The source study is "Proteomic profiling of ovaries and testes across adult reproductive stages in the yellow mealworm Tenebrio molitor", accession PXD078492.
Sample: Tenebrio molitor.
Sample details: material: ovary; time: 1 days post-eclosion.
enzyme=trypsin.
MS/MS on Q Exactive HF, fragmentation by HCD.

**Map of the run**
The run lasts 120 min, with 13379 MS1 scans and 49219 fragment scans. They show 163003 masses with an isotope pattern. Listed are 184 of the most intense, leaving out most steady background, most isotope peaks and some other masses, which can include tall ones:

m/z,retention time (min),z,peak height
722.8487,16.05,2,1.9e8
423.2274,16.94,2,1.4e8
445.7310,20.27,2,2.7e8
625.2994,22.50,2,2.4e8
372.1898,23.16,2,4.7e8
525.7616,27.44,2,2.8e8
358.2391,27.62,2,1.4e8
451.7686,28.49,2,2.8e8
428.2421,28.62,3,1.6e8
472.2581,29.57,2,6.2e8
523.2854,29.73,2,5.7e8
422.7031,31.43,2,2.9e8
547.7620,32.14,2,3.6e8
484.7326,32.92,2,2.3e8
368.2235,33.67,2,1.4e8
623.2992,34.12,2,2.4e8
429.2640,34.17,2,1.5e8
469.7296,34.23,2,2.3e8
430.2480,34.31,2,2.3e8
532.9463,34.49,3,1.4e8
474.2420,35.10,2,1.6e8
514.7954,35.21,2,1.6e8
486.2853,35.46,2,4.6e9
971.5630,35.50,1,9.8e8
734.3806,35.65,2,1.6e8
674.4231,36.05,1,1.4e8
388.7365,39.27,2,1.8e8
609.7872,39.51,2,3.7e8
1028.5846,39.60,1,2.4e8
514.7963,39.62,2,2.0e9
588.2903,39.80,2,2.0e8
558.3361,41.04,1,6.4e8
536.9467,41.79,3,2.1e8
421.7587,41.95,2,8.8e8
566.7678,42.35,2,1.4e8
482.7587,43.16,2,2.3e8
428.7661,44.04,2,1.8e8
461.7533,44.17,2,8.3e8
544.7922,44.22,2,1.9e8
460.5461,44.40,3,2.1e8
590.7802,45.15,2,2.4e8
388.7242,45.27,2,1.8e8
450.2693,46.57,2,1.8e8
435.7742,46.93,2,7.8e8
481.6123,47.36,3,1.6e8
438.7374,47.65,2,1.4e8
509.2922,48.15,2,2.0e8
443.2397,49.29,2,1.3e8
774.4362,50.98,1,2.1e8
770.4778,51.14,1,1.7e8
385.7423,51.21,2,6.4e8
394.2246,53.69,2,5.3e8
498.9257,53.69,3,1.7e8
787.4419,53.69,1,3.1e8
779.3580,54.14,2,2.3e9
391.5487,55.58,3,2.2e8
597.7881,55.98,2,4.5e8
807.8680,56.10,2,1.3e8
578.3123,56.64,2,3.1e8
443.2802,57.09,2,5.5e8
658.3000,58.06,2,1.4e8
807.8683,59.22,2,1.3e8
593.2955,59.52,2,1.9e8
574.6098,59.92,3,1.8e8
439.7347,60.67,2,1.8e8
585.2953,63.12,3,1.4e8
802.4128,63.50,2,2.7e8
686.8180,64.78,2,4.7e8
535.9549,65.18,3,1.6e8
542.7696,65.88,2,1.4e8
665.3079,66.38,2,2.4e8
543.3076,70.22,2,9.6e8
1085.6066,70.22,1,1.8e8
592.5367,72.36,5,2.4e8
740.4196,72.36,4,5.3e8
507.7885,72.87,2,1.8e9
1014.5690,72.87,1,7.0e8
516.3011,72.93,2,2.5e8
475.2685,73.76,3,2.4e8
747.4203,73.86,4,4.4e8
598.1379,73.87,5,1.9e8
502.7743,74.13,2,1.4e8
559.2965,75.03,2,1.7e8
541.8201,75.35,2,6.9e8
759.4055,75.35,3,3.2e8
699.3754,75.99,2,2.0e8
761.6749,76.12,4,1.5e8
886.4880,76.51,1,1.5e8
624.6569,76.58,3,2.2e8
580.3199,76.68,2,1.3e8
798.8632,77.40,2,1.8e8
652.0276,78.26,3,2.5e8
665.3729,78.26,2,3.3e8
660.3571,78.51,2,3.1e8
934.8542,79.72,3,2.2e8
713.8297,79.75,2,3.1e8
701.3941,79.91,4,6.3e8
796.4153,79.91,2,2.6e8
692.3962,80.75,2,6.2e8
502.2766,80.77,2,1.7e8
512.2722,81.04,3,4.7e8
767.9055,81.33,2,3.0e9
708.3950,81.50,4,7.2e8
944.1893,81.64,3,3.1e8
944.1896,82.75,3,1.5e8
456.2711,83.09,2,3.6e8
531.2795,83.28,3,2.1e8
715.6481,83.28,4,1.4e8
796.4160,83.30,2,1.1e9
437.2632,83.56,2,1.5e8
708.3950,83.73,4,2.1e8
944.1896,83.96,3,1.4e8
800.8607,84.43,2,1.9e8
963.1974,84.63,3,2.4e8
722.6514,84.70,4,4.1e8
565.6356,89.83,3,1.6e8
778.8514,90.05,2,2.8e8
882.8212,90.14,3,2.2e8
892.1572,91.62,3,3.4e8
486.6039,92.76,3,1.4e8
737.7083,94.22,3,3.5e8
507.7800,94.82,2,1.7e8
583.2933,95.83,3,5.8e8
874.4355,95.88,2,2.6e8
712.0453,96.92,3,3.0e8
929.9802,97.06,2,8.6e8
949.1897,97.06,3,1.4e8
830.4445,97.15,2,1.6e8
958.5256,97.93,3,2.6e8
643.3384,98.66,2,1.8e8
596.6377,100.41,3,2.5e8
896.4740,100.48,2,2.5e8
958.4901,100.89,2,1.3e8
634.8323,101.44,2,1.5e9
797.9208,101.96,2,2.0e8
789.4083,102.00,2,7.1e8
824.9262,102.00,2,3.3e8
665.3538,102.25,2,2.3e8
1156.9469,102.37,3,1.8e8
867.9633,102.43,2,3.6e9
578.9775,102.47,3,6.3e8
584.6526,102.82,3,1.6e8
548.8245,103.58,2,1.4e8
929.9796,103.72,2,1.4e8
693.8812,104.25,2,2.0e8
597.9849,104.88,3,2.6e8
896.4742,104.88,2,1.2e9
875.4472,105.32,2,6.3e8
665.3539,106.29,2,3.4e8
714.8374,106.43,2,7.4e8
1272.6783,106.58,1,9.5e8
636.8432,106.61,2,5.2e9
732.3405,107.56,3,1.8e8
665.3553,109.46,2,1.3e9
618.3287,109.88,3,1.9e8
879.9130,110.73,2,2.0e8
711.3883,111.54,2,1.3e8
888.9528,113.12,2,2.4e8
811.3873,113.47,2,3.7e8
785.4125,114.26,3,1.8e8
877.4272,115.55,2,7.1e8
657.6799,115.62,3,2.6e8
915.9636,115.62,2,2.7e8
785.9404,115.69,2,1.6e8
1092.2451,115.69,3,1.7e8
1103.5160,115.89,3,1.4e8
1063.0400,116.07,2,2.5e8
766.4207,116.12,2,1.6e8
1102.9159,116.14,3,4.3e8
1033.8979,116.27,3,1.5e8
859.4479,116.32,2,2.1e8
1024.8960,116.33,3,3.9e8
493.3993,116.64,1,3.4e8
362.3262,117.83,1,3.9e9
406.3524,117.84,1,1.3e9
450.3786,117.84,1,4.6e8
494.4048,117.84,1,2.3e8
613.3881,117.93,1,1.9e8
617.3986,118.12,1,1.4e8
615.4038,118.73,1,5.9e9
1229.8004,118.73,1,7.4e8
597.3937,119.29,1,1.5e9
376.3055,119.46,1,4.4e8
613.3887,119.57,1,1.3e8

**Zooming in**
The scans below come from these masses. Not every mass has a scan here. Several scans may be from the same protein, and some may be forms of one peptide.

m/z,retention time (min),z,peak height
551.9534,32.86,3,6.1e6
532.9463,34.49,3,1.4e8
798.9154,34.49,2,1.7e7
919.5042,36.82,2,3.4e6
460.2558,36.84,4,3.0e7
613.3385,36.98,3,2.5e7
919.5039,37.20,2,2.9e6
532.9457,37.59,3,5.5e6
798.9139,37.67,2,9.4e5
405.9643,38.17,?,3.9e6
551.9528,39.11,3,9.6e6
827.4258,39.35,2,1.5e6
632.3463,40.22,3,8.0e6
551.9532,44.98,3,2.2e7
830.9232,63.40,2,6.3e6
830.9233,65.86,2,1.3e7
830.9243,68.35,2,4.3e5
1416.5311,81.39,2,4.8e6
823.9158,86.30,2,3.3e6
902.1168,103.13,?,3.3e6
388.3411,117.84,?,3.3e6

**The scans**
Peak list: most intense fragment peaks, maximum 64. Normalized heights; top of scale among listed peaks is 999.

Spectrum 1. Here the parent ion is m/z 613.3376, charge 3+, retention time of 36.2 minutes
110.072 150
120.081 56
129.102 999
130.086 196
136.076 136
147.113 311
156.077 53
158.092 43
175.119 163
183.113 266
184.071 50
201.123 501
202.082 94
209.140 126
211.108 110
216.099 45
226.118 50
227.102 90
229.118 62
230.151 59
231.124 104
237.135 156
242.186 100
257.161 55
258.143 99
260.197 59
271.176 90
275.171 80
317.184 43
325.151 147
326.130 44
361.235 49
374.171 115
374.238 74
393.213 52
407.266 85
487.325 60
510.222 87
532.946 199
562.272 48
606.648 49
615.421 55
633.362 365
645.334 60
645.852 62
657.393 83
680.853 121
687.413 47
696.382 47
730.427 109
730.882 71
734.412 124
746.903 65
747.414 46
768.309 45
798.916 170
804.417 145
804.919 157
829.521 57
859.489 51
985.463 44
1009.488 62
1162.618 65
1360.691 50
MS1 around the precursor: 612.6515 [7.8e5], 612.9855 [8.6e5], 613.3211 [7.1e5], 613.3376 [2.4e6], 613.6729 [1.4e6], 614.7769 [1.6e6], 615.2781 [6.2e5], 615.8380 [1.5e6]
Assignments: 147.113 is y1, 275.171 is y2, 374.238 is y3, 487.325 is y4, 615.421 is y5, 829.521 is y7, 645.334 is y11^2, 1360.691 is y12, 680.853 is y12^2, 798.916 is y14^2, 532.946 is y14^3, 242.186 is b2, 1009.488 is b9, 129.102 is y1-18, 130.086 is y1-17, 257.161 is y2-18, 258.143 is y2-17, 361.235 is b3-18, 110.072 is Imm-H
Assignment: LKHVASDEEVDKIVQK 0.99
Protein: Uncharacterized protein (GEV33_002021, A0A8J6HU37)

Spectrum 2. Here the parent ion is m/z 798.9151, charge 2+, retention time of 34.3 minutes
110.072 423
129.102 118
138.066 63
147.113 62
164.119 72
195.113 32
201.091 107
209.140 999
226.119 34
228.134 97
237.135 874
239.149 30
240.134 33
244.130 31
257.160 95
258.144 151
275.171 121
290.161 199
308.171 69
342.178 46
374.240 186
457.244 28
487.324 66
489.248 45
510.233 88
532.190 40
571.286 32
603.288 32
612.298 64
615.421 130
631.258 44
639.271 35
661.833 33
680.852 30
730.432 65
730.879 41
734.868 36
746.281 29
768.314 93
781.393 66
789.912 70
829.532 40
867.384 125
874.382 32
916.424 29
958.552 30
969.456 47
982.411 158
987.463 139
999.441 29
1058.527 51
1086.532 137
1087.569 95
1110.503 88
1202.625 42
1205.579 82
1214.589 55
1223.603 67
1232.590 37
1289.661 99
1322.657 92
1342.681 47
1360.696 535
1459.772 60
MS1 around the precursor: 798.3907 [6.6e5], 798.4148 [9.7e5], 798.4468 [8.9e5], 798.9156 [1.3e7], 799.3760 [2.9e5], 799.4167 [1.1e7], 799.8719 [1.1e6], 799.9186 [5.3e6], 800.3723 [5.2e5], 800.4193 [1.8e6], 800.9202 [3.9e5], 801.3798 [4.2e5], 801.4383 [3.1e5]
Compared with scan 1, this peptide measures about 241.18 Da lighter. Shared peaks include scan 1's y1, y2, y3, y4, y5, y12 and y12^2. Moved by the same mass: that scan's b9 to 768.314 (b7 here).
Assignments: 147.113 is y1, 275.171 is y2, 374.240 is y3, 487.324 is y4, 615.421 is y5, 958.552 is y8, 1202.625 is y10, 1289.661 is y11, 1360.696 is y12, 680.852 is y12^2, 1459.772 is y13, 237.135 is b2, 308.171 is b3, 510.233 is b5, 639.271 is b6, 768.314 is b7, 867.384 is b8, 982.411 is b9, 1110.503 is b10, 612.298 is b11^2, 1322.657 is b12, 661.833 is b12^2, 129.102 is y1-18, 257.160 is y2-18, 258.144 is y2-17, 1342.681 is y12-18, 290.161 is b3-18, 1205.579 is b11-18, 603.288 is b11-18^2, 209.140 is a2, 789.912 is p-18^2, 228.134 is int(VQ), 244.130 is int(DK), 110.072 is Imm-H
Assignment: HVASDEEVDKIVQK 0.99
Protein: Uncharacterized protein (GEV33_002021, A0A8J6HU37)

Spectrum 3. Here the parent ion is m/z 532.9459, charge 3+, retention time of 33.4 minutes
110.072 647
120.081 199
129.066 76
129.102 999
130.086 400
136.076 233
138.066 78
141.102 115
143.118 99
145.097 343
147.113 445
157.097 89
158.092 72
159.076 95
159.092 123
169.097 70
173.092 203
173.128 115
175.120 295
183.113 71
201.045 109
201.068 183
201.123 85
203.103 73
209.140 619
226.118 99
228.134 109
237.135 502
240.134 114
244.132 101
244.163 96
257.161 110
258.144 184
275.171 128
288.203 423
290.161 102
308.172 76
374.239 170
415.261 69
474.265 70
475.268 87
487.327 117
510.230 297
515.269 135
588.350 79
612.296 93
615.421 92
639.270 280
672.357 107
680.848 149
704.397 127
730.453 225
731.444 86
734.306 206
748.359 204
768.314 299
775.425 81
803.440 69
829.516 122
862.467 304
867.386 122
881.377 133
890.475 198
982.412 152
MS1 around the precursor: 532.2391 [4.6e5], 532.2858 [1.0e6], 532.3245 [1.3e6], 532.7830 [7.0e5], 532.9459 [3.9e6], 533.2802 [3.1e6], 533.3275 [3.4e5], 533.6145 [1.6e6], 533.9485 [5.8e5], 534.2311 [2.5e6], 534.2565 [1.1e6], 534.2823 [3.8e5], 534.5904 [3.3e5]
The same neutral mass as scan 2, in a different charge state. Shared peaks include scan 2's b9, b11^2, y1, y2, y3, y4, y5 and y12^2.
Assignments: 147.113 is y1, 275.171 is y2, 374.239 is y3, 487.327 is y4, 244.163 is y4^2, 615.421 is y5, 730.453 is y6, 829.516 is y7, 415.261 is y7^2, 680.848 is y12^2, 237.135 is b2, 308.172 is b3, 510.230 is b5, 639.270 is b6, 768.314 is b7, 867.386 is b8, 982.412 is b9, 612.296 is b11^2, 129.102 is y1-18, 130.086 is y1-17, 257.161 is y2-18, 258.144 is y2-17, 290.161 is b3-18, 209.140 is a2, 159.076 is int(AS), 228.134 is int(VQ), 110.072 is Imm-H
Assignment: HVASDEEVDKIVQK 0.99
Protein: Uncharacterized protein (GEV33_002021, A0A8J6HU37)

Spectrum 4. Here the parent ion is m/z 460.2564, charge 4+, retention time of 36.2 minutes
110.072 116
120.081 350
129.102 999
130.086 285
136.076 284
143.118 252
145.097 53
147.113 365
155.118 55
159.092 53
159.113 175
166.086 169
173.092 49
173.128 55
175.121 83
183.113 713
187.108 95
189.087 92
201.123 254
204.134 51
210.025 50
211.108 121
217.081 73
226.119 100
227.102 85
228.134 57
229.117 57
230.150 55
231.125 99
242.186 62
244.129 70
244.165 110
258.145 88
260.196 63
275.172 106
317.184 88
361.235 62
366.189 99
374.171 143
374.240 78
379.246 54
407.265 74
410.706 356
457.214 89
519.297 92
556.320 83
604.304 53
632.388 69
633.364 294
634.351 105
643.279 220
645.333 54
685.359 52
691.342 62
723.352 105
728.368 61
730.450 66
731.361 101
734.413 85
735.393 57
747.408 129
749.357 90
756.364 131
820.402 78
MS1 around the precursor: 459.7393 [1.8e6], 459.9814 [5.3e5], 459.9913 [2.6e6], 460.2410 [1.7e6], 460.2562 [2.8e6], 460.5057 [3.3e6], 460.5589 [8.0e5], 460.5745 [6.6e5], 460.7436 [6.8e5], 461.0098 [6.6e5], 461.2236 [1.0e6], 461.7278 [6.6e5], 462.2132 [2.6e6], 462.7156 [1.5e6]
Same neutral mass as scan 1, in a different charge state and at about the same time. Shared peaks include scan 1's b2, y1, y2, y3 and y11^2.
Assignments: 147.113 is y1, 275.172 is y2, 374.240 is y3, 244.165 is y4^2, 730.450 is y6, 645.333 is y11^2, 242.186 is b2, 379.246 is b3, 129.102 is y1-18, 130.086 is y1-17, 258.145 is y2-17, 361.235 is b3-18, 110.072 is Imm-H
Assignment: LKHVASDEEVDKIVQK 0.99
Protein: Uncharacterized protein (GEV33_002021, A0A8J6HU37)

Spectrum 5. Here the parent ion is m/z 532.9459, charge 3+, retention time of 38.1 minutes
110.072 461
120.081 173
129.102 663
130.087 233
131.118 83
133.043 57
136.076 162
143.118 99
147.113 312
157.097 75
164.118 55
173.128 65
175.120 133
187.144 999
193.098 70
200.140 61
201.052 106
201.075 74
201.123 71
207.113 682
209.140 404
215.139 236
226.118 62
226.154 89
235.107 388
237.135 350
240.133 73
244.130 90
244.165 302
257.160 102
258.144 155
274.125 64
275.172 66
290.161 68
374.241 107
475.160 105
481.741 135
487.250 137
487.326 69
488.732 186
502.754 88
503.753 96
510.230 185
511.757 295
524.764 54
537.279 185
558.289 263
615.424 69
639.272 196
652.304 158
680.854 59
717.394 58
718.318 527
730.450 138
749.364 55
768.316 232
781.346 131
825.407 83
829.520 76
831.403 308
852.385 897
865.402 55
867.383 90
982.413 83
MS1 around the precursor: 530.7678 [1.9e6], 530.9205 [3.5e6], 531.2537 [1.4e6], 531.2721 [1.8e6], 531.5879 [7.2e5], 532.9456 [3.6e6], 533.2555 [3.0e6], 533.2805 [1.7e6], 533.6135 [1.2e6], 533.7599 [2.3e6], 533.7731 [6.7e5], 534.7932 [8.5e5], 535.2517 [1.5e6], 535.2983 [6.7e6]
Same precursor as scan 3, but 5 min later. The peaks in common include that scan's y2, y3, y4, y4^2, y5, y6, y7 and y12^2.
Assignments: 147.113 is y1, 275.172 is y2, 374.241 is y3, 487.326 is y4, 244.165 is y4^2, 615.424 is y5, 730.450 is y6, 829.520 is y7, 680.854 is y12^2, 237.135 is b2, 510.230 is b5, 639.272 is b6, 768.316 is b7, 867.383 is b8, 982.413 is b9, 129.102 is y1-18, 130.087 is y1-17, 257.160 is y2-18, 258.144 is y2-17, 290.161 is b3-18, 209.140 is a2, 110.072 is Imm-H
Assignment: HVASDEEVDKIVQK 0.99
Protein: Uncharacterized protein (GEV33_002021, A0A8J6HU37)
Probable co-eluting peptide: TIAEDTFNR/2 at m/z 533.76, with 175.120 is y1, 215.139 is b2, 537.279 is y4, 652.304 is y5, 781.346 is y6, 852.385 is y7

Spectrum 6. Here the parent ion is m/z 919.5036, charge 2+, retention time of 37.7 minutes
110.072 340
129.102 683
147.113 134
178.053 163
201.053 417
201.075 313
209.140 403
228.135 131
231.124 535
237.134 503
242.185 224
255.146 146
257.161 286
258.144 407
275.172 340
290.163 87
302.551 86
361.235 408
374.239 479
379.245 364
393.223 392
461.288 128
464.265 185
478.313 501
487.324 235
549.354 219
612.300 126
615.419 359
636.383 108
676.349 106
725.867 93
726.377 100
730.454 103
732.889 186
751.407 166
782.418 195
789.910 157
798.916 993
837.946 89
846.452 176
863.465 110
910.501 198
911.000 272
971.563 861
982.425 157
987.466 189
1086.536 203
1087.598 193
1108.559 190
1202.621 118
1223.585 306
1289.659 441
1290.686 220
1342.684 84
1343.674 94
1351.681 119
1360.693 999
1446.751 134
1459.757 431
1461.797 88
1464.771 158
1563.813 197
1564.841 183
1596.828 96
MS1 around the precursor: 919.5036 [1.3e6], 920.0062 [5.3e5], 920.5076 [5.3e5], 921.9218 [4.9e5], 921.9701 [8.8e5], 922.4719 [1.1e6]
The same neutral mass as scan 1, in a different charge state, but 2 min later. Recurring here: that scan's b2, y1, y2, y3, y4, y5, y12 and y14^2.
Assignments: 147.113 is y1, 275.172 is y2, 374.239 is y3, 487.324 is y4, 615.419 is y5, 730.454 is y6, 1087.598 is y9, 1202.621 is y10, 1289.659 is y11, 1360.693 is y12, 1459.757 is y13, 1596.828 is y14, 798.916 is y14^2, 242.185 is b2, 379.245 is b3, 478.313 is b4, 549.354 is b5, 636.383 is b6, 751.407 is b7, 1108.559 is b10, 1223.585 is b11, 612.300 is b11^2, 1351.681 is b12, 676.349 is b12^2, 1464.771 is b13, 732.889 is b13^2, 782.418 is b14^2, 846.452 is b15^2, 129.102 is y1-18, 257.161 is y2-18, 258.144 is y2-17, 1342.684 is y12-18, 1343.674 is y12-17, 789.910 is y14-18^2, 361.235 is b3-18, 461.288 is b4-17, 1446.751 is b13-18, 837.946 is b15-17^2, 910.501 is p-18^2, 911.000 is p-17^2, 209.140 is int(HV-28), 228.135 is int(VQ), 237.134 is int(HV), 110.072 is Imm-H
Assignment: LKHVASDEEVDKIVQK 0.99
Protein: Uncharacterized protein (GEV33_002021, A0A8J6HU37)

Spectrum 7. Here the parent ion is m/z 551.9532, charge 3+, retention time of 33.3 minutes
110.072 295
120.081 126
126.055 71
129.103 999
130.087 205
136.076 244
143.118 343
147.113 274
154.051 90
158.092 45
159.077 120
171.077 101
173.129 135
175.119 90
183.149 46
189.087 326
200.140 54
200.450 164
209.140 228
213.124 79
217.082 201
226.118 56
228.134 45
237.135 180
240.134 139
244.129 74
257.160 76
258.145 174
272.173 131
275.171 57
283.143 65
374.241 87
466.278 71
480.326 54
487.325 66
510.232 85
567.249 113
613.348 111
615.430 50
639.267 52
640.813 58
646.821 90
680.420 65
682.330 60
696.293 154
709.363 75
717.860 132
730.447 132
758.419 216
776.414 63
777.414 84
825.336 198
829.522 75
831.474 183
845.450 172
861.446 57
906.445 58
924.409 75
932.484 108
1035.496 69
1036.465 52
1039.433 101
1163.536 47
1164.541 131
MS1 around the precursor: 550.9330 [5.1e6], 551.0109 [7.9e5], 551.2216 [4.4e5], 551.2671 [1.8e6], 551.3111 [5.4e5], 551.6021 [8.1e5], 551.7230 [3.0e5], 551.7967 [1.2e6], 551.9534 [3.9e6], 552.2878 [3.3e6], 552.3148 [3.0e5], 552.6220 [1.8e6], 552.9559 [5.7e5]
Assignments: 147.113 is y1, 275.171 is y2, 374.241 is y3, 487.325 is y4, 730.447 is y6, 829.522 is y7, 709.363 is y12^2, 237.135 is b2, 510.232 is b5, 696.293 is b6, 825.336 is b7, 924.409 is b8, 1039.433 is b9, 640.813 is b11^2, 129.103 is y1-18, 130.087 is y1-17, 257.160 is y2-18, 258.145 is y2-17, 209.140 is a2, 110.072 is Imm-H
Assignment: HVASDE(cam)EVDKIVQK 0.40; alternatively HVASD(cam)EEVDKIVQK 0.15; alternatively HVASDEE(cam)VDKIVQK 0.15
Localization is not certain.
Protein: Uncharacterized protein (GEV33_002021, A0A8J6HU37), if the peptide is right

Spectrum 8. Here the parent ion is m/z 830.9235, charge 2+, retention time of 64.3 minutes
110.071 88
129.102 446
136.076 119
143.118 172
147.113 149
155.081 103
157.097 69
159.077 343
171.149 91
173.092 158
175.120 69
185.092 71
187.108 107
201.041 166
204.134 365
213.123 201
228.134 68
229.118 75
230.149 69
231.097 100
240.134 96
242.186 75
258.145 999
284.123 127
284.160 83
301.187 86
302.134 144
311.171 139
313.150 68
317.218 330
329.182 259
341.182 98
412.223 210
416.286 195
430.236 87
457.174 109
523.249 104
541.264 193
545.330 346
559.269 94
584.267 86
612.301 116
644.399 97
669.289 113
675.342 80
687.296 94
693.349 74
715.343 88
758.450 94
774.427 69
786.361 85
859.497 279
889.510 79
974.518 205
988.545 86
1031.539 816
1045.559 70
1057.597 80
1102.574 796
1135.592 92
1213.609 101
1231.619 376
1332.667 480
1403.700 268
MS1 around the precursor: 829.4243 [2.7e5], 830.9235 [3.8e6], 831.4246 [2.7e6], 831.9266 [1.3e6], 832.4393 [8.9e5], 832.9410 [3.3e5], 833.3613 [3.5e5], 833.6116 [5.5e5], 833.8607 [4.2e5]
Assignments: nothing assigned
Assignment: none found

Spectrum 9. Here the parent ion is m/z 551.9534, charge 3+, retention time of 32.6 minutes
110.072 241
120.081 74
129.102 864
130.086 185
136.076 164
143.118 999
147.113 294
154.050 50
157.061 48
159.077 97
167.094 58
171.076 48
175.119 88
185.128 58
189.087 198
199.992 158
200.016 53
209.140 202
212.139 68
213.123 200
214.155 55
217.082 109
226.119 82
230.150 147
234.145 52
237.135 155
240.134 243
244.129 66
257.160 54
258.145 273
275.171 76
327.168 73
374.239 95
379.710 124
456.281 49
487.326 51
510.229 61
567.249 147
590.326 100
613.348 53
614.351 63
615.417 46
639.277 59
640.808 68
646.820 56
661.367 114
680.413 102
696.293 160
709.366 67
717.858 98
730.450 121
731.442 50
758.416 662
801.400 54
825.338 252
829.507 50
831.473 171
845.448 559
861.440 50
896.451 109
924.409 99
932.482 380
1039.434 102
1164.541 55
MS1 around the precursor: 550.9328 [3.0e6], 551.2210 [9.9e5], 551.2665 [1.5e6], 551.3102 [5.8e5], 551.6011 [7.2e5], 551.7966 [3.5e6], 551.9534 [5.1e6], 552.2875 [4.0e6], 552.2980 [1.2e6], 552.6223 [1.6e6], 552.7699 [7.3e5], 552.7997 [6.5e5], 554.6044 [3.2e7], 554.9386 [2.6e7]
Assignments: 147.113 is y1, 275.171 is y2, 374.239 is y3, 487.326 is y4, 615.417 is y5, 730.450 is y6, 829.507 is y7, 709.366 is y12^2, 237.135 is b2, 510.229 is b5, 696.293 is b6, 825.338 is b7, 924.409 is b8, 1039.434 is b9, 640.808 is b11^2, 129.102 is y1-18, 130.086 is y1-17, 257.160 is y2-18, 258.145 is y2-17, 209.140 is a2, 456.281 is int(VDKI), 110.072 is Imm-H
Assignment: HVASDE(cam)EVDKIVQK 0.30; alternatively HVASD(cam)EEVDKIVQK 0.30; alternatively HVASDEE(cam)VDKIVQK 0.10
Localization is not certain.
Protein: Uncharacterized protein (GEV33_002021, A0A8J6HU37), if the peptide is right

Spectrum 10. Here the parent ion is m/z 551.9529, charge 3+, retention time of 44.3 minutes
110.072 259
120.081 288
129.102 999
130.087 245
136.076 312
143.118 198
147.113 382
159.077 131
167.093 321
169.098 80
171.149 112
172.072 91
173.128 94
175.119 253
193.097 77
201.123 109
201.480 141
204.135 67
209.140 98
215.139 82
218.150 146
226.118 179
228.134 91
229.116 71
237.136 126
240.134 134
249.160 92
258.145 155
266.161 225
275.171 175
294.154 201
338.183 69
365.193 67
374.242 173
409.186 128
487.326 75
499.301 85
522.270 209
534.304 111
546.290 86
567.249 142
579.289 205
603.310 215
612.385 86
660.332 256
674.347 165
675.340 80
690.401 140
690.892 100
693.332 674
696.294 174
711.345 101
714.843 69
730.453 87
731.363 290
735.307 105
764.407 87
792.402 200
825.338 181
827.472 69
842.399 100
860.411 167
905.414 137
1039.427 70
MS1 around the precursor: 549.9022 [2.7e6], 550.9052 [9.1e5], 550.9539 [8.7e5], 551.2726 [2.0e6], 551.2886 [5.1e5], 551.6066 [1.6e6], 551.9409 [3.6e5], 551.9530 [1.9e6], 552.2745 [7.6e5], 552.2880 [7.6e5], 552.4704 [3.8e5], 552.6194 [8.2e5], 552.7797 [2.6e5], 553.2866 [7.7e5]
Assignments: 147.113 is y1, 275.171 is y2, 374.242 is y3, 487.326 is y4, 730.453 is y6, 294.154 is b2, 365.193 is b3, 567.249 is b5, 696.294 is b6, 825.338 is b7, 1039.427 is b9, 129.102 is y1-18, 130.087 is y1-17, 258.145 is y2-17, 167.093 is a1, 266.161 is a2, 110.072 is Imm-H
Assignment: (cam)-HVASDEEVDKIVQK 0.50; alternatively H(cam)VASDEEVDKIVQK 0.20
Localization is not certain.
Protein: Uncharacterized protein (GEV33_002021, A0A8J6HU37), if the peptide is right

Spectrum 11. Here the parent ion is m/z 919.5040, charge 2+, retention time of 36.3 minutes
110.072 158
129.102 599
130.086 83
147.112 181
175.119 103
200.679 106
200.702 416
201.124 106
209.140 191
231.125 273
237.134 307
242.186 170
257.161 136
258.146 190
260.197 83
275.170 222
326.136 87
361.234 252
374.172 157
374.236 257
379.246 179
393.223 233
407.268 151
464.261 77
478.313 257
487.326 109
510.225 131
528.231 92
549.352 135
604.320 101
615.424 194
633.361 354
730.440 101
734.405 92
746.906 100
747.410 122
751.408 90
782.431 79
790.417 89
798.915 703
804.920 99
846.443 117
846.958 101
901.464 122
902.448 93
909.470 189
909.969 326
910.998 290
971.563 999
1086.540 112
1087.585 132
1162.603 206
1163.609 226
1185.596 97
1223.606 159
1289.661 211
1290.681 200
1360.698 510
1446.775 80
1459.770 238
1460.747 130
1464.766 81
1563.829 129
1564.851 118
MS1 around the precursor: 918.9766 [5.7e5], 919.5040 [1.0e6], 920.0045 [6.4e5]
The same precursor as scan 6. Shared peaks include scan 6's y4, y5, y6, y9, y11, y12, y13 and y14^2.
Assignments: 147.112 is y1, 275.170 is y2, 374.236 is y3, 487.326 is y4, 615.424 is y5, 730.440 is y6, 1087.585 is y9, 1289.661 is y11, 1360.698 is y12, 1459.770 is y13, 798.915 is y14^2, 242.186 is b2, 379.246 is b3, 478.313 is b4, 549.352 is b5, 751.408 is b7, 1223.606 is b11, 1464.766 is b13, 1563.829 is b14, 782.431 is b14^2, 846.443 is b15^2, 129.102 is y1-18, 130.086 is y1-17, 257.161 is y2-18, 258.146 is y2-17, 1185.596 is y10-17, 790.417 is y14-17^2, 361.234 is b3-18, 1446.775 is b13-18, 910.998 is p-17^2, 209.140 is int(HV-28), 237.134 is int(HV), 110.072 is Imm-H
Assignment: LKHVASDEEVDKIVQK 0.99
Protein: Uncharacterized protein (GEV33_002021, A0A8J6HU37)
Probable co-eluting peptide: EVDTTKGENKTPEFIK/2 at m/z 918.47, with 260.197 is y2, 407.268 is y3, 633.361 is y5, 734.405 is y6, 1162.603 is y10

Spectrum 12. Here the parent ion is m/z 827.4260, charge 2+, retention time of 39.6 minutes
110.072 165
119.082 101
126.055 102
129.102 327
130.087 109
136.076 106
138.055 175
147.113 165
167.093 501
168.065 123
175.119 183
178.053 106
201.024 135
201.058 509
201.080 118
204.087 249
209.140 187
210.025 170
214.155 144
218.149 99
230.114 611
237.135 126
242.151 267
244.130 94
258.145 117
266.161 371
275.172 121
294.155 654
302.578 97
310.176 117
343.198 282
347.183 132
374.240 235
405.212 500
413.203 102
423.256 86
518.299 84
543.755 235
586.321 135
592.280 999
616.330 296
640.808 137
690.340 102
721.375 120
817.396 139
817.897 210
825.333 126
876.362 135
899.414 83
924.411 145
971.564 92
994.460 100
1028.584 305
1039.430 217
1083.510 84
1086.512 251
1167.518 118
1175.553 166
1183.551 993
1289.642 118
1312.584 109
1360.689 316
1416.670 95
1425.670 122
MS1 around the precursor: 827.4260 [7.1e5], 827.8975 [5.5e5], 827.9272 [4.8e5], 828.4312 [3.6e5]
Relative to scan 3, this peptide measures about 57.02 Da heavier. Shared peaks include that scan's y1, y2 and y3. Moved by the same mass, divided by the ion's charge: that scan's b2 to 294.155, b7 to 825.333, b8 to 924.411, b9 to 1039.430, b11^2 to 640.808.
Assignments: 147.113 is y1, 275.172 is y2, 374.240 is y3, 1289.642 is y11, 1360.689 is y12, 294.155 is b2, 825.333 is b7, 924.411 is b8, 1039.430 is b9, 1167.518 is b10, 640.808 is b11^2, 690.340 is b12^2, 129.102 is y1-18, 130.087 is y1-17, 258.145 is y2-17, 721.375 is y13-18^2, 347.183 is b3-18, 167.093 is a1, 266.161 is a2, 343.198 is int(VDK), 110.072 is Imm-H
Assignment: H(cam)VASDEEVDKIVQK 0.60; alternatively (cam)-HVASDEEVDKIVQK 0.05
Localization is not certain.
Protein: Uncharacterized protein (GEV33_002021, A0A8J6HU37), if the peptide is right

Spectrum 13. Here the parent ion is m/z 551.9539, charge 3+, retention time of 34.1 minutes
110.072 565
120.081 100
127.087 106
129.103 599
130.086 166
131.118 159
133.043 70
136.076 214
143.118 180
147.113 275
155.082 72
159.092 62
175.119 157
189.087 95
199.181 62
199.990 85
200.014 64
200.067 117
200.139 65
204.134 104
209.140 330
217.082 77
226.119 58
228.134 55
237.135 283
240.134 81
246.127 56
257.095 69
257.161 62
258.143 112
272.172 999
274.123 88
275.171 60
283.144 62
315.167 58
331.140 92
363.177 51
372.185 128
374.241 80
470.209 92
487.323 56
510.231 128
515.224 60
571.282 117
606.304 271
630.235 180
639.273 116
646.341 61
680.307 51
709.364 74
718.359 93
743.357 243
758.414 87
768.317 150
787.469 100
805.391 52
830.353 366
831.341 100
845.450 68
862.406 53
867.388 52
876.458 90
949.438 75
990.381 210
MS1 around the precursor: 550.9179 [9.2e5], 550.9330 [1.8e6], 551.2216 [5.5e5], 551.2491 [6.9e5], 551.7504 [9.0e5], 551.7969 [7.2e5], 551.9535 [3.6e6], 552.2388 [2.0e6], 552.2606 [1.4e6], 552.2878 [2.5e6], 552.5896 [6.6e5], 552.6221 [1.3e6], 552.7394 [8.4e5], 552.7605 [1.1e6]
Relative to scan 3, this peptide measures about 57.02 Da heavier. Shared peaks include scan 3's b5, b6, b7, b8, y1, y2, y3 and y4. Moved by the same mass, divided by the ion's charge: that scan's y6 to 787.469, y12^2 to 709.364.
Assignments: 147.113 is y1, 275.171 is y2, 374.241 is y3, 487.323 is y4, 787.469 is y6, 709.364 is y12^2, 237.135 is b2, 510.231 is b5, 639.273 is b6, 768.317 is b7, 867.388 is b8, 129.103 is y1-18, 130.086 is y1-17, 257.161 is y2-18, 258.143 is y2-17, 209.140 is a2, 110.072 is Imm-H
Assignment: HVASDEEVD(cam)KIVQK 0.55; alternatively HVASDEEVDK(cam)IVQK 0.15
Localization is not certain.
Protein: Uncharacterized protein (GEV33_002021, A0A8J6HU37), if the peptide is right

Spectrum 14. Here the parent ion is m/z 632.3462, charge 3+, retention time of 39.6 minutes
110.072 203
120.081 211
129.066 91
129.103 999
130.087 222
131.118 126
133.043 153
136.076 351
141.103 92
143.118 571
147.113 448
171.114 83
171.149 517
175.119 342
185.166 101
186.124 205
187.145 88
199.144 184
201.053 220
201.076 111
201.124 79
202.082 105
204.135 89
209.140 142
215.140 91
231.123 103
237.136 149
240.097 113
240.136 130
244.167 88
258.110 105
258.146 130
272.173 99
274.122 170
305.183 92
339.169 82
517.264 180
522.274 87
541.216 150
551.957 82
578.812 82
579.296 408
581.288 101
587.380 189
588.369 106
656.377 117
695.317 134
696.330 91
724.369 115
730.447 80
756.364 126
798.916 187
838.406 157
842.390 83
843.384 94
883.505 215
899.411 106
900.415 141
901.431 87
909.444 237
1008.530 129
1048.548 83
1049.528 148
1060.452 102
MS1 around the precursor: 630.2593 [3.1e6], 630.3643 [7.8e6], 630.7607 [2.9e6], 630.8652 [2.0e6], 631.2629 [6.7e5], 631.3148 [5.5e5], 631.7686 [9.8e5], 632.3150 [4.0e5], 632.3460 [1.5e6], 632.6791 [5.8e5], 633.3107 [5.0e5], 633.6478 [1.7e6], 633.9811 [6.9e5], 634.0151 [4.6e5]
Assignments: 147.113 is y1, 244.167 is y4^2, 730.447 is y6, 798.916 is y14^2, 171.114 is b1, 129.103 is y1-18, 130.087 is y1-17, 258.146 is y2-17, 141.103 is b2-18^2, 588.369 is b5-18, 143.118 is a1, 110.072 is Imm-H
Assignment: (cam)-LKHVASDEEVDKIVQK 0.25
Protein: Uncharacterized protein (GEV33_002021, A0A8J6HU37), if the peptide is right

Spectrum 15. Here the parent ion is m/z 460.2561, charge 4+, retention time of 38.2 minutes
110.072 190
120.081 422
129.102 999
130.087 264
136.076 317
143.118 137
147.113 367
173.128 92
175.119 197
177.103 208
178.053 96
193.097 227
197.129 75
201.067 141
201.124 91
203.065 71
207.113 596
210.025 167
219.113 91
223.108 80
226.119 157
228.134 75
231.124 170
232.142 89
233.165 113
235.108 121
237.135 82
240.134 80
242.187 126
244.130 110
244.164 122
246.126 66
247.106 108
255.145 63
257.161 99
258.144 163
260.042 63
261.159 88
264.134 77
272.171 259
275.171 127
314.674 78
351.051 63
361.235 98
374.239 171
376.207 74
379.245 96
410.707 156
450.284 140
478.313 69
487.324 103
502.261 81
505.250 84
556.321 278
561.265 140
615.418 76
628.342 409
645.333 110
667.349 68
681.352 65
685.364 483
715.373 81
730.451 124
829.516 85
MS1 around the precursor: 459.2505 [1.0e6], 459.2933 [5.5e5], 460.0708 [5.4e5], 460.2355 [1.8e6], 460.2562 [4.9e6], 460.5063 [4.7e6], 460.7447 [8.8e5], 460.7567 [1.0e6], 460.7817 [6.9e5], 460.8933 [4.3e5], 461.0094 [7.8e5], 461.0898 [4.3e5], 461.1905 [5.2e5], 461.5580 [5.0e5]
Same precursor as scan 4, but 2 min later. Recurring here: scan 4's b2, b3, y1, y2, y3, y4^2, y6 and y11^2.
Assignments: 147.113 is y1, 275.171 is y2, 374.239 is y3, 487.324 is y4, 244.164 is y4^2, 615.418 is y5, 730.451 is y6, 829.516 is y7, 645.333 is y11^2, 242.187 is b2, 379.245 is b3, 478.313 is b4, 376.207 is b7^2, 505.250 is b9^2, 129.102 is y1-18, 130.087 is y1-17, 257.161 is y2-18, 258.144 is y2-17, 361.235 is b3-18, 110.072 is Imm-H
Assignment: LKHVASDEEVDKIVQK 0.99
Protein: Uncharacterized protein (GEV33_002021, A0A8J6HU37)

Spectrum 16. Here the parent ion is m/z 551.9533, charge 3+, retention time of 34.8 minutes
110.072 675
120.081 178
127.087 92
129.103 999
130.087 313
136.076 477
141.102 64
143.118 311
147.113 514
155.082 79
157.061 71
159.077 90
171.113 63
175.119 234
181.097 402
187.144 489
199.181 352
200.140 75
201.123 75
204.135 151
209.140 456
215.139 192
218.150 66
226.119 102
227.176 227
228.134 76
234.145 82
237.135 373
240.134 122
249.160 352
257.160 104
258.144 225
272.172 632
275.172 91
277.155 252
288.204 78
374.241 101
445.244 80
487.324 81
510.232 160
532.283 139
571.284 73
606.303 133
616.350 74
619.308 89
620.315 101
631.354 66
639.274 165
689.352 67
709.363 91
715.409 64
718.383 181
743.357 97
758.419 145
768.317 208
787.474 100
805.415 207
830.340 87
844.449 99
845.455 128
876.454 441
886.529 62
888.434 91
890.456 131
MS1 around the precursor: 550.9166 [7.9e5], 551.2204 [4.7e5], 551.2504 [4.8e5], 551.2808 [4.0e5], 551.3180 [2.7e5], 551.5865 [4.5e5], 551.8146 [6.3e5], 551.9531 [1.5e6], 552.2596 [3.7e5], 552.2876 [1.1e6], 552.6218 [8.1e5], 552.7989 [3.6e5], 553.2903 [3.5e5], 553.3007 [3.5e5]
Compared with scan 3, the neutral mass is about 57.02 Da heavier. Recurring here: scan 3's b2, b5, b6, b7, y1, y2, y3 and y4. Shifted by that mass, divided by the ion's charge: scan 3's y6 to 787.474, y7 to 886.529, y12^2 to 709.363.
Assignments: 147.113 is y1, 275.172 is y2, 374.241 is y3, 487.324 is y4, 787.474 is y6, 886.529 is y7, 709.363 is y12^2, 237.135 is b2, 510.232 is b5, 639.274 is b6, 768.317 is b7, 129.103 is y1-18, 130.087 is y1-17, 257.160 is y2-18, 258.144 is y2-17, 209.140 is a2, 110.072 is Imm-H
Assignment: HVASDEEVD(cam)KIVQK 0.55; alternatively HVASDEEVDK(cam)IVQK 0.15
Localization is not certain.
Protein: Uncharacterized protein (GEV33_002021, A0A8J6HU37), if the peptide is right

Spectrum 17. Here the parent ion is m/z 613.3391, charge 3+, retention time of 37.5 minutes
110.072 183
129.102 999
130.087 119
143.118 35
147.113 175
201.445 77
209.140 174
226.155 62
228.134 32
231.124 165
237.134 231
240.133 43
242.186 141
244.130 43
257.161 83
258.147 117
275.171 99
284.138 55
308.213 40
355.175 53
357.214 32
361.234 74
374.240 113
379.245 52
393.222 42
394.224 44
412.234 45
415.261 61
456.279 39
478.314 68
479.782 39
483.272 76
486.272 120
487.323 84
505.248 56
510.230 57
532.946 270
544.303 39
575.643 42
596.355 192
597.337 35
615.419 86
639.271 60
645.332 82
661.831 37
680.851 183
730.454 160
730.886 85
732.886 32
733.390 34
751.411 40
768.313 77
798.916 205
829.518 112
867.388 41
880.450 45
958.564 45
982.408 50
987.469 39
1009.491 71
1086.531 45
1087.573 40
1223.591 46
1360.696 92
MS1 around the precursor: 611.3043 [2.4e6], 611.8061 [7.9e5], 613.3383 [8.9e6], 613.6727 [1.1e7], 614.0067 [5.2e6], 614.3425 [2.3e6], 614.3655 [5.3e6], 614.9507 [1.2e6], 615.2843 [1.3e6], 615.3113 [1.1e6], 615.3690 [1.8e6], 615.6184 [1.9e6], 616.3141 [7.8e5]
Same neutral mass as scan 15, at another charge. The peaks in common include scan 15's b9^2, y1, y2, y3, y4, y5, y7 and y11^2.
Assignments: 147.113 is y1, 275.171 is y2, 374.240 is y3, 487.323 is y4, 615.419 is y5, 308.213 is y5^2, 829.518 is y7, 415.261 is y7^2, 958.564 is y8, 479.782 is y8^2, 544.303 is y9^2, 645.332 is y11^2, 1360.696 is y12, 680.851 is y12^2, 798.916 is y14^2, 532.946 is y14^3, 575.643 is y15^3, 242.186 is b2, 379.245 is b3, 478.314 is b4, 751.411 is b7, 880.450 is b8, 1009.491 is b9, 505.248 is b9^2, 1223.591 is b11, 732.886 is b13^2, 129.102 is y1-18, 130.087 is y1-17, 257.161 is y2-18, 258.147 is y2-17, 357.214 is y3-17, 361.234 is b3-18, 209.140 is int(HV-28), 228.134 is int(VQ), 237.134 is int(HV), 244.130 is int(DK), 456.279 is int(VDKI), 110.072 is Imm-H, 733.390 is b13^2 13C
Assignment: LKHVASDEEVDKIVQK 0.99
Protein: Uncharacterized protein (GEV33_002021, A0A8J6HU37)

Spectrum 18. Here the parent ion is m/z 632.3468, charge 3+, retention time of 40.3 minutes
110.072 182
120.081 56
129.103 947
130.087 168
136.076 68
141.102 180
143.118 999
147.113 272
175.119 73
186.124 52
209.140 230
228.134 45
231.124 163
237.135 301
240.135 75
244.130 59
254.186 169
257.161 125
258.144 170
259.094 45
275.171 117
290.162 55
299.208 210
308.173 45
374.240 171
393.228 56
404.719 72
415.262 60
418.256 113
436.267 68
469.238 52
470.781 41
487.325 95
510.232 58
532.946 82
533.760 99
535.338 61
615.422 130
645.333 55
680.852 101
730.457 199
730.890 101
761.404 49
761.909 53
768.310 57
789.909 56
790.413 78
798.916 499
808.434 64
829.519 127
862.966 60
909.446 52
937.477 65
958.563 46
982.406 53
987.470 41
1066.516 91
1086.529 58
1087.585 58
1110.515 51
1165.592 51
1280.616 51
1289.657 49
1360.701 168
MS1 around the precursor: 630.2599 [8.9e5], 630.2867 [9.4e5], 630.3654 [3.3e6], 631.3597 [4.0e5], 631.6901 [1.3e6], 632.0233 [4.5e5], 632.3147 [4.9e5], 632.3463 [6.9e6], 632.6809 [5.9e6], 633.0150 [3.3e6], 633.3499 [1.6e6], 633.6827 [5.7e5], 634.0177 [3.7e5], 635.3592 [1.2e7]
Compared with scan 4, this peptide measures about 57.02 Da heavier. The peaks in common include that scan's y1, y2, y3, y6 and y11^2. Moved by the same mass: that scan's b2 to 299.208, b3 to 436.267.
Assignments: 147.113 is y1, 275.171 is y2, 374.240 is y3, 487.325 is y4, 615.422 is y5, 730.457 is y6, 829.519 is y7, 415.262 is y7^2, 958.563 is y8, 1289.657 is y11, 645.333 is y11^2, 1360.701 is y12, 680.852 is y12^2, 798.916 is y14^2, 532.946 is y14^3, 862.966 is y15^2, 299.208 is b2, 436.267 is b3, 535.338 is b4, 808.434 is b7, 404.719 is b7^2, 937.477 is b8, 469.238 is b8^2, 1066.516 is b9, 533.760 is b9^2, 1165.592 is b10, 1280.616 is b11, 761.404 is b13^2, 129.103 is y1-18, 130.087 is y1-17, 257.161 is y2-18, 258.144 is y2-17, 470.781 is y8-18^2, 789.909 is y14-18^2, 141.102 is b2-18^2, 418.256 is b3-18, 790.413 is b7-18, 143.118 is a1, 209.140 is int(HV-28), 228.134 is int(VQ), 237.135 is int(HV), 244.130 is int(DK), 259.094 is int(EE), 308.173 is int(HVA), 110.072 is Imm-H, 761.909 is b13^2 13C
Assignment: (cam)-LKHVASDEEVDKIVQK 0.85
Protein: Uncharacterized protein (GEV33_002021, A0A8J6HU37)

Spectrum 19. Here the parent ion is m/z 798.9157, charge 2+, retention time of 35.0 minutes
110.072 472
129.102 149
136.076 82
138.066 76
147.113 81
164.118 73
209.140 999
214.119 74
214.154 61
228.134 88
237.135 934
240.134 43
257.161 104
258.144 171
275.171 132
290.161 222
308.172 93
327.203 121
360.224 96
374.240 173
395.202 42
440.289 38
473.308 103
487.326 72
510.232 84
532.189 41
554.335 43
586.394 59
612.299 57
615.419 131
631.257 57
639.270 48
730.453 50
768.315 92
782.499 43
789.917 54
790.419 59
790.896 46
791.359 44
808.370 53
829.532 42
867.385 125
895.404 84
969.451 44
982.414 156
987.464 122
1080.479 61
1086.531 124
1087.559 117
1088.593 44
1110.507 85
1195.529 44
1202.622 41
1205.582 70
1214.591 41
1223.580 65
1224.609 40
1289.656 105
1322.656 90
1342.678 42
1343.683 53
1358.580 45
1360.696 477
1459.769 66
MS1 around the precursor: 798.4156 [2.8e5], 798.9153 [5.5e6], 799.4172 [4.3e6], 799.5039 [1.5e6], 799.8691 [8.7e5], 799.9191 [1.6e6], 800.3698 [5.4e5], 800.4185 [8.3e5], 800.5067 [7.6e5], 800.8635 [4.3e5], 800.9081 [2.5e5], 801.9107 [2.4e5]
The same neutral mass as scan 3, in a different charge state, but 2 min later. Recurring here: that scan's b9, b11^2, y1, y2, y3, y4, y5 and y6.
Assignments: 147.113 is y1, 275.171 is y2, 374.240 is y3, 487.326 is y4, 615.419 is y5, 730.453 is y6, 1202.622 is y10, 1289.656 is y11, 1360.696 is y12, 1459.769 is y13, 237.135 is b2, 308.172 is b3, 395.202 is b4, 510.232 is b5, 639.270 is b6, 768.315 is b7, 867.385 is b8, 982.414 is b9, 1110.507 is b10, 1223.580 is b11, 612.299 is b11^2, 1322.656 is b12, 129.102 is y1-18, 257.161 is y2-18, 258.144 is y2-17, 1342.678 is y12-18, 1343.683 is y12-17, 290.161 is b3-18, 1205.582 is b11-18, 209.140 is a2, 789.917 is p-18^2, 228.134 is int(VQ), 110.072 is Imm-H, 790.419 is p-18^2 13C
Assignment: HVASDEEVDKIVQK 0.99
Protein: Uncharacterized protein (GEV33_002021, A0A8J6HU37)

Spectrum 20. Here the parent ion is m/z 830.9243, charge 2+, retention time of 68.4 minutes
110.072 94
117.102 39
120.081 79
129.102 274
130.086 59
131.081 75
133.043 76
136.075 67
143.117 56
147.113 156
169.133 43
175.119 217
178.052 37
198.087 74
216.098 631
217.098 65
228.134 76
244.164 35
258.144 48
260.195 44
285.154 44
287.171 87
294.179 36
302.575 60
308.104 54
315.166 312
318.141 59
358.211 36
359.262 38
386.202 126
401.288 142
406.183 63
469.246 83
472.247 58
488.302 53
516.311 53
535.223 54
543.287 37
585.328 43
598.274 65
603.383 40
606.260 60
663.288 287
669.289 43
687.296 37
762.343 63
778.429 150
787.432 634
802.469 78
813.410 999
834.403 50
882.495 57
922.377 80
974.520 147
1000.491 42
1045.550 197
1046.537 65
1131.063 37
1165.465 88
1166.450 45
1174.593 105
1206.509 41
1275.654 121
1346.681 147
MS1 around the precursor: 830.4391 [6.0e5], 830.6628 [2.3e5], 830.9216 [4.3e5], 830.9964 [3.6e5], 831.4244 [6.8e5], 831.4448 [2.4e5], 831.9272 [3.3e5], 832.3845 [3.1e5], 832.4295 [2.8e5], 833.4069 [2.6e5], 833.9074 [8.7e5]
Assignments: 147.113 is y1, 260.195 is y2, 359.262 is y3, 488.302 is y4, 802.469 is y7, 974.520 is y9, 1045.550 is y10, 1174.593 is y11, 1275.654 is y12, 1346.681 is y13, 216.098 is b2, 315.166 is b3, 386.202 is b4, 129.102 is y1-18, 130.086 is y1-17, 198.087 is b2-18, 469.246 is b5-18, 598.274 is b6-18, 131.081 is a1, 287.171 is a3, 358.211 is a4, 228.134 is int(GVA)
Assignment: (cam)-TGVATEAGDTNVEVLK 0.70
Protein: Uncharacterized protein (GEV33_002021, A0A8J6HU37), if the peptide is right

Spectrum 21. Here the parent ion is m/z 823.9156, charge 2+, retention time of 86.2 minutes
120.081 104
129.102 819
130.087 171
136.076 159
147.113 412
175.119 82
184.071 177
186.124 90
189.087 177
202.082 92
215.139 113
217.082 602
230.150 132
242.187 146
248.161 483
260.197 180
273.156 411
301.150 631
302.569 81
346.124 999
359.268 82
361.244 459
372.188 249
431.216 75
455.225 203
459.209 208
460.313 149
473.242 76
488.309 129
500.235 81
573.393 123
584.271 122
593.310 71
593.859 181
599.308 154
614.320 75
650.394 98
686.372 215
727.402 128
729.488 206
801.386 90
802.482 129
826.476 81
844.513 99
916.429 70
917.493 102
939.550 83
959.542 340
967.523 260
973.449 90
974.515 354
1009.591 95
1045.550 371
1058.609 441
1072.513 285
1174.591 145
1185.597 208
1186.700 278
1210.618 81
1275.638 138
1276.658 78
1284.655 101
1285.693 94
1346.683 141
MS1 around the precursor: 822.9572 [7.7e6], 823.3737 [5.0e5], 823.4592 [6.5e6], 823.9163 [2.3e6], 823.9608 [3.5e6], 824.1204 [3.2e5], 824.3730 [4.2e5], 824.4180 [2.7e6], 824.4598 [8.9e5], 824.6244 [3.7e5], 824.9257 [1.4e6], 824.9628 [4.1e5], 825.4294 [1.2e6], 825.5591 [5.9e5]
Assignments: 147.113 is y1, 260.197 is y2, 359.268 is y3, 488.309 is y4, 917.493 is y8, 974.515 is y9, 1045.550 is y10, 1174.591 is y11, 1275.638 is y12, 1346.683 is y13, 202.082 is b2, 301.150 is b3, 372.188 is b4, 129.102 is y1-18, 130.087 is y1-17, 242.187 is y2-18, 184.071 is b2-18, 455.225 is b5-18, 584.271 is b6-18, 273.156 is a3
Assignment: (carb)-TGVATEAGDTNVEVLK 0.85
Protein: Uncharacterized protein (GEV33_002021, A0A8J6HU37)

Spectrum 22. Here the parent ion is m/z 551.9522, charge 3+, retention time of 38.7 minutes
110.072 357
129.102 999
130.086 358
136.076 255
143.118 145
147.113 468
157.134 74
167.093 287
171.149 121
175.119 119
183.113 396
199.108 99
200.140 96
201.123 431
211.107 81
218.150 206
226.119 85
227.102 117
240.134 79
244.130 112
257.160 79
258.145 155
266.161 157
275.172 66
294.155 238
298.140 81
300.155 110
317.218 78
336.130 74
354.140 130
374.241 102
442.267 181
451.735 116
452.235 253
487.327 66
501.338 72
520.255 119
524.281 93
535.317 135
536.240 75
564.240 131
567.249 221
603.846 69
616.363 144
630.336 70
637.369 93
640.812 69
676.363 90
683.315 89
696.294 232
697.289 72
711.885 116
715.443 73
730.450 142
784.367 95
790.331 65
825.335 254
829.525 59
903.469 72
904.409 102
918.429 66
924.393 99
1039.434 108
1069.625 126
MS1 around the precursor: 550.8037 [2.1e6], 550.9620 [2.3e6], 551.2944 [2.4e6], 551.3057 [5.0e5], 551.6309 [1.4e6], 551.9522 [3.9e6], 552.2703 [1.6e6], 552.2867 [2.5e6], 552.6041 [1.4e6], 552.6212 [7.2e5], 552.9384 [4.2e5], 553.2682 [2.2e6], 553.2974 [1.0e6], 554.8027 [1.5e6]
Assignments: 147.113 is y1, 275.172 is y2, 374.241 is y3, 487.327 is y4, 730.450 is y6, 829.525 is y7, 294.155 is b2, 567.249 is b5, 696.294 is b6, 825.335 is b7, 924.393 is b8, 1039.434 is b9, 640.812 is b11^2, 129.102 is y1-18, 130.086 is y1-17, 257.160 is y2-18, 258.145 is y2-17, 167.093 is a1, 266.161 is a2, 110.072 is Imm-H
Assignment: (cam)-HVASDEEVDKIVQK 0.35; alternatively H(cam)VASDEEVDKIVQK 0.35
Localization is not certain.
Protein: Uncharacterized protein (GEV33_002021, A0A8J6HU37), if the peptide is right

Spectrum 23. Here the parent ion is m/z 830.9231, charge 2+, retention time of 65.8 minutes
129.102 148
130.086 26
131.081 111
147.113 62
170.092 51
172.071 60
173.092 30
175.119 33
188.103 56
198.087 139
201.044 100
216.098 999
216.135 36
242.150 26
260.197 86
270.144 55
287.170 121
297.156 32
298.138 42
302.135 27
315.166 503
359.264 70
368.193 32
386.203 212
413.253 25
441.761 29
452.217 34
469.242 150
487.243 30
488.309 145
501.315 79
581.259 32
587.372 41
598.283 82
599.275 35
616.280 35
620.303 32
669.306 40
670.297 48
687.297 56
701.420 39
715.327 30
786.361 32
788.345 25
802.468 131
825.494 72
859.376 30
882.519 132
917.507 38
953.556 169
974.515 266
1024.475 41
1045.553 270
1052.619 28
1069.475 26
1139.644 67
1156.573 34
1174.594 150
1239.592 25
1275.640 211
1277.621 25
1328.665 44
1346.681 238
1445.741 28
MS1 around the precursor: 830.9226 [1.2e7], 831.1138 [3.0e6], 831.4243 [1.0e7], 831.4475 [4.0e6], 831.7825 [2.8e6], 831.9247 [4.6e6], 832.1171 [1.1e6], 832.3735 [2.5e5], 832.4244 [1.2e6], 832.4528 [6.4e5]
Relative to scan 21, this peptide measures about 14.01 Da heavier. The peaks in common include scan 21's y2, y3, y4, y9, y10, y11, y12 and y13. Shifted by that mass: that scan's b2 to 216.098, b3 to 315.166, b4 to 386.203.
Assignments: 147.113 is y1, 260.197 is y2, 359.264 is y3, 488.309 is y4, 587.372 is y5, 701.420 is y6, 802.468 is y7, 974.515 is y9, 1045.553 is y10, 1174.594 is y11, 1275.640 is y12, 1346.681 is y13, 1445.741 is y14, 216.098 is b2, 315.166 is b3, 386.203 is b4, 859.376 is b9, 129.102 is y1-18, 130.086 is y1-17, 1156.573 is y11-18, 1328.665 is y13-18, 198.087 is b2-18, 297.156 is b3-18, 368.193 is b4-18, 469.242 is b5-18, 598.283 is b6-18, 131.081 is a1, 188.103 is a2, 287.170 is a3, 173.092 is int(AT), 302.135 is int(ATE)
Assignment: (cam)-TGVATEAGDTNVEVLK 0.60
Protein: Uncharacterized protein (GEV33_002021, A0A8J6HU37), if the peptide is right

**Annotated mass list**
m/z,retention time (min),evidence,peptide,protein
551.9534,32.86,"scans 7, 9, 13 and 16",HVASDEEVD(cam)KIVQK (uncertain),"Uncharacterized protein (A0A8J6HU37), if the peptide is right"
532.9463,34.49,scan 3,HVASDEEVDKIVQK,Uncharacterized protein (A0A8J6HU37)
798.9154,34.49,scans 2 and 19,HVASDEEVDKIVQK,Uncharacterized protein (A0A8J6HU37)
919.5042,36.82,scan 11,LKHVASDEEVDKIVQK,Uncharacterized protein (A0A8J6HU37)
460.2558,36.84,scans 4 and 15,LKHVASDEEVDKIVQK,Uncharacterized protein (A0A8J6HU37)
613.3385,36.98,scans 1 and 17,LKHVASDEEVDKIVQK,Uncharacterized protein (A0A8J6HU37)
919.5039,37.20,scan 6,LKHVASDEEVDKIVQK,Uncharacterized protein (A0A8J6HU37)
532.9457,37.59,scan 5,HVASDEEVDKIVQK,Uncharacterized protein (A0A8J6HU37)
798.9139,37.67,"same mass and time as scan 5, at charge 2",HVASDEEVDKIVQK,Uncharacterized protein (A0A8J6HU37)
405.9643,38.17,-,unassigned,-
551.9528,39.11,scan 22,(cam)-HVASDEEVDKIVQK (only a guess),"Uncharacterized protein (A0A8J6HU37), if the peptide is right"
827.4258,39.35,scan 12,H(cam)VASDEEVDKIVQK (uncertain),"Uncharacterized protein (A0A8J6HU37), if the peptide is right"
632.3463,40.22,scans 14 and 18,(cam)-LKHVASDEEVDKIVQK,Uncharacterized protein (A0A8J6HU37)
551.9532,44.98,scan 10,(cam)-HVASDEEVDKIVQK (only a guess),"Uncharacterized protein (A0A8J6HU37), if the peptide is right"
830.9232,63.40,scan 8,unassigned,-
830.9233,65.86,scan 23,(cam)-TGVATEAGDTNVEVLK (uncertain),"Uncharacterized protein (A0A8J6HU37), if the peptide is right"
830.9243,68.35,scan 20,(cam)-TGVATEAGDTNVEVLK (uncertain),"Uncharacterized protein (A0A8J6HU37), if the peptide is right"
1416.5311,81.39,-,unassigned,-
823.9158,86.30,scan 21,(carb)-TGVATEAGDTNVEVLK,Uncharacterized protein (A0A8J6HU37)
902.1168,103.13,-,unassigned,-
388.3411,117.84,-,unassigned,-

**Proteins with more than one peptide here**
- Scans 1, 2, 3, 4, 5, 6, 11, 15, 17, 18, 19 and 21: 3 peptides of Uncharacterized protein (GEV33_002021, A0A8J6HU37). These scans cover residues 70-85 and 88-103 of its 405 residues. Scans 7, 9, 10, 12, 13, 14, 16, 20, 22 and 23 may belong here too.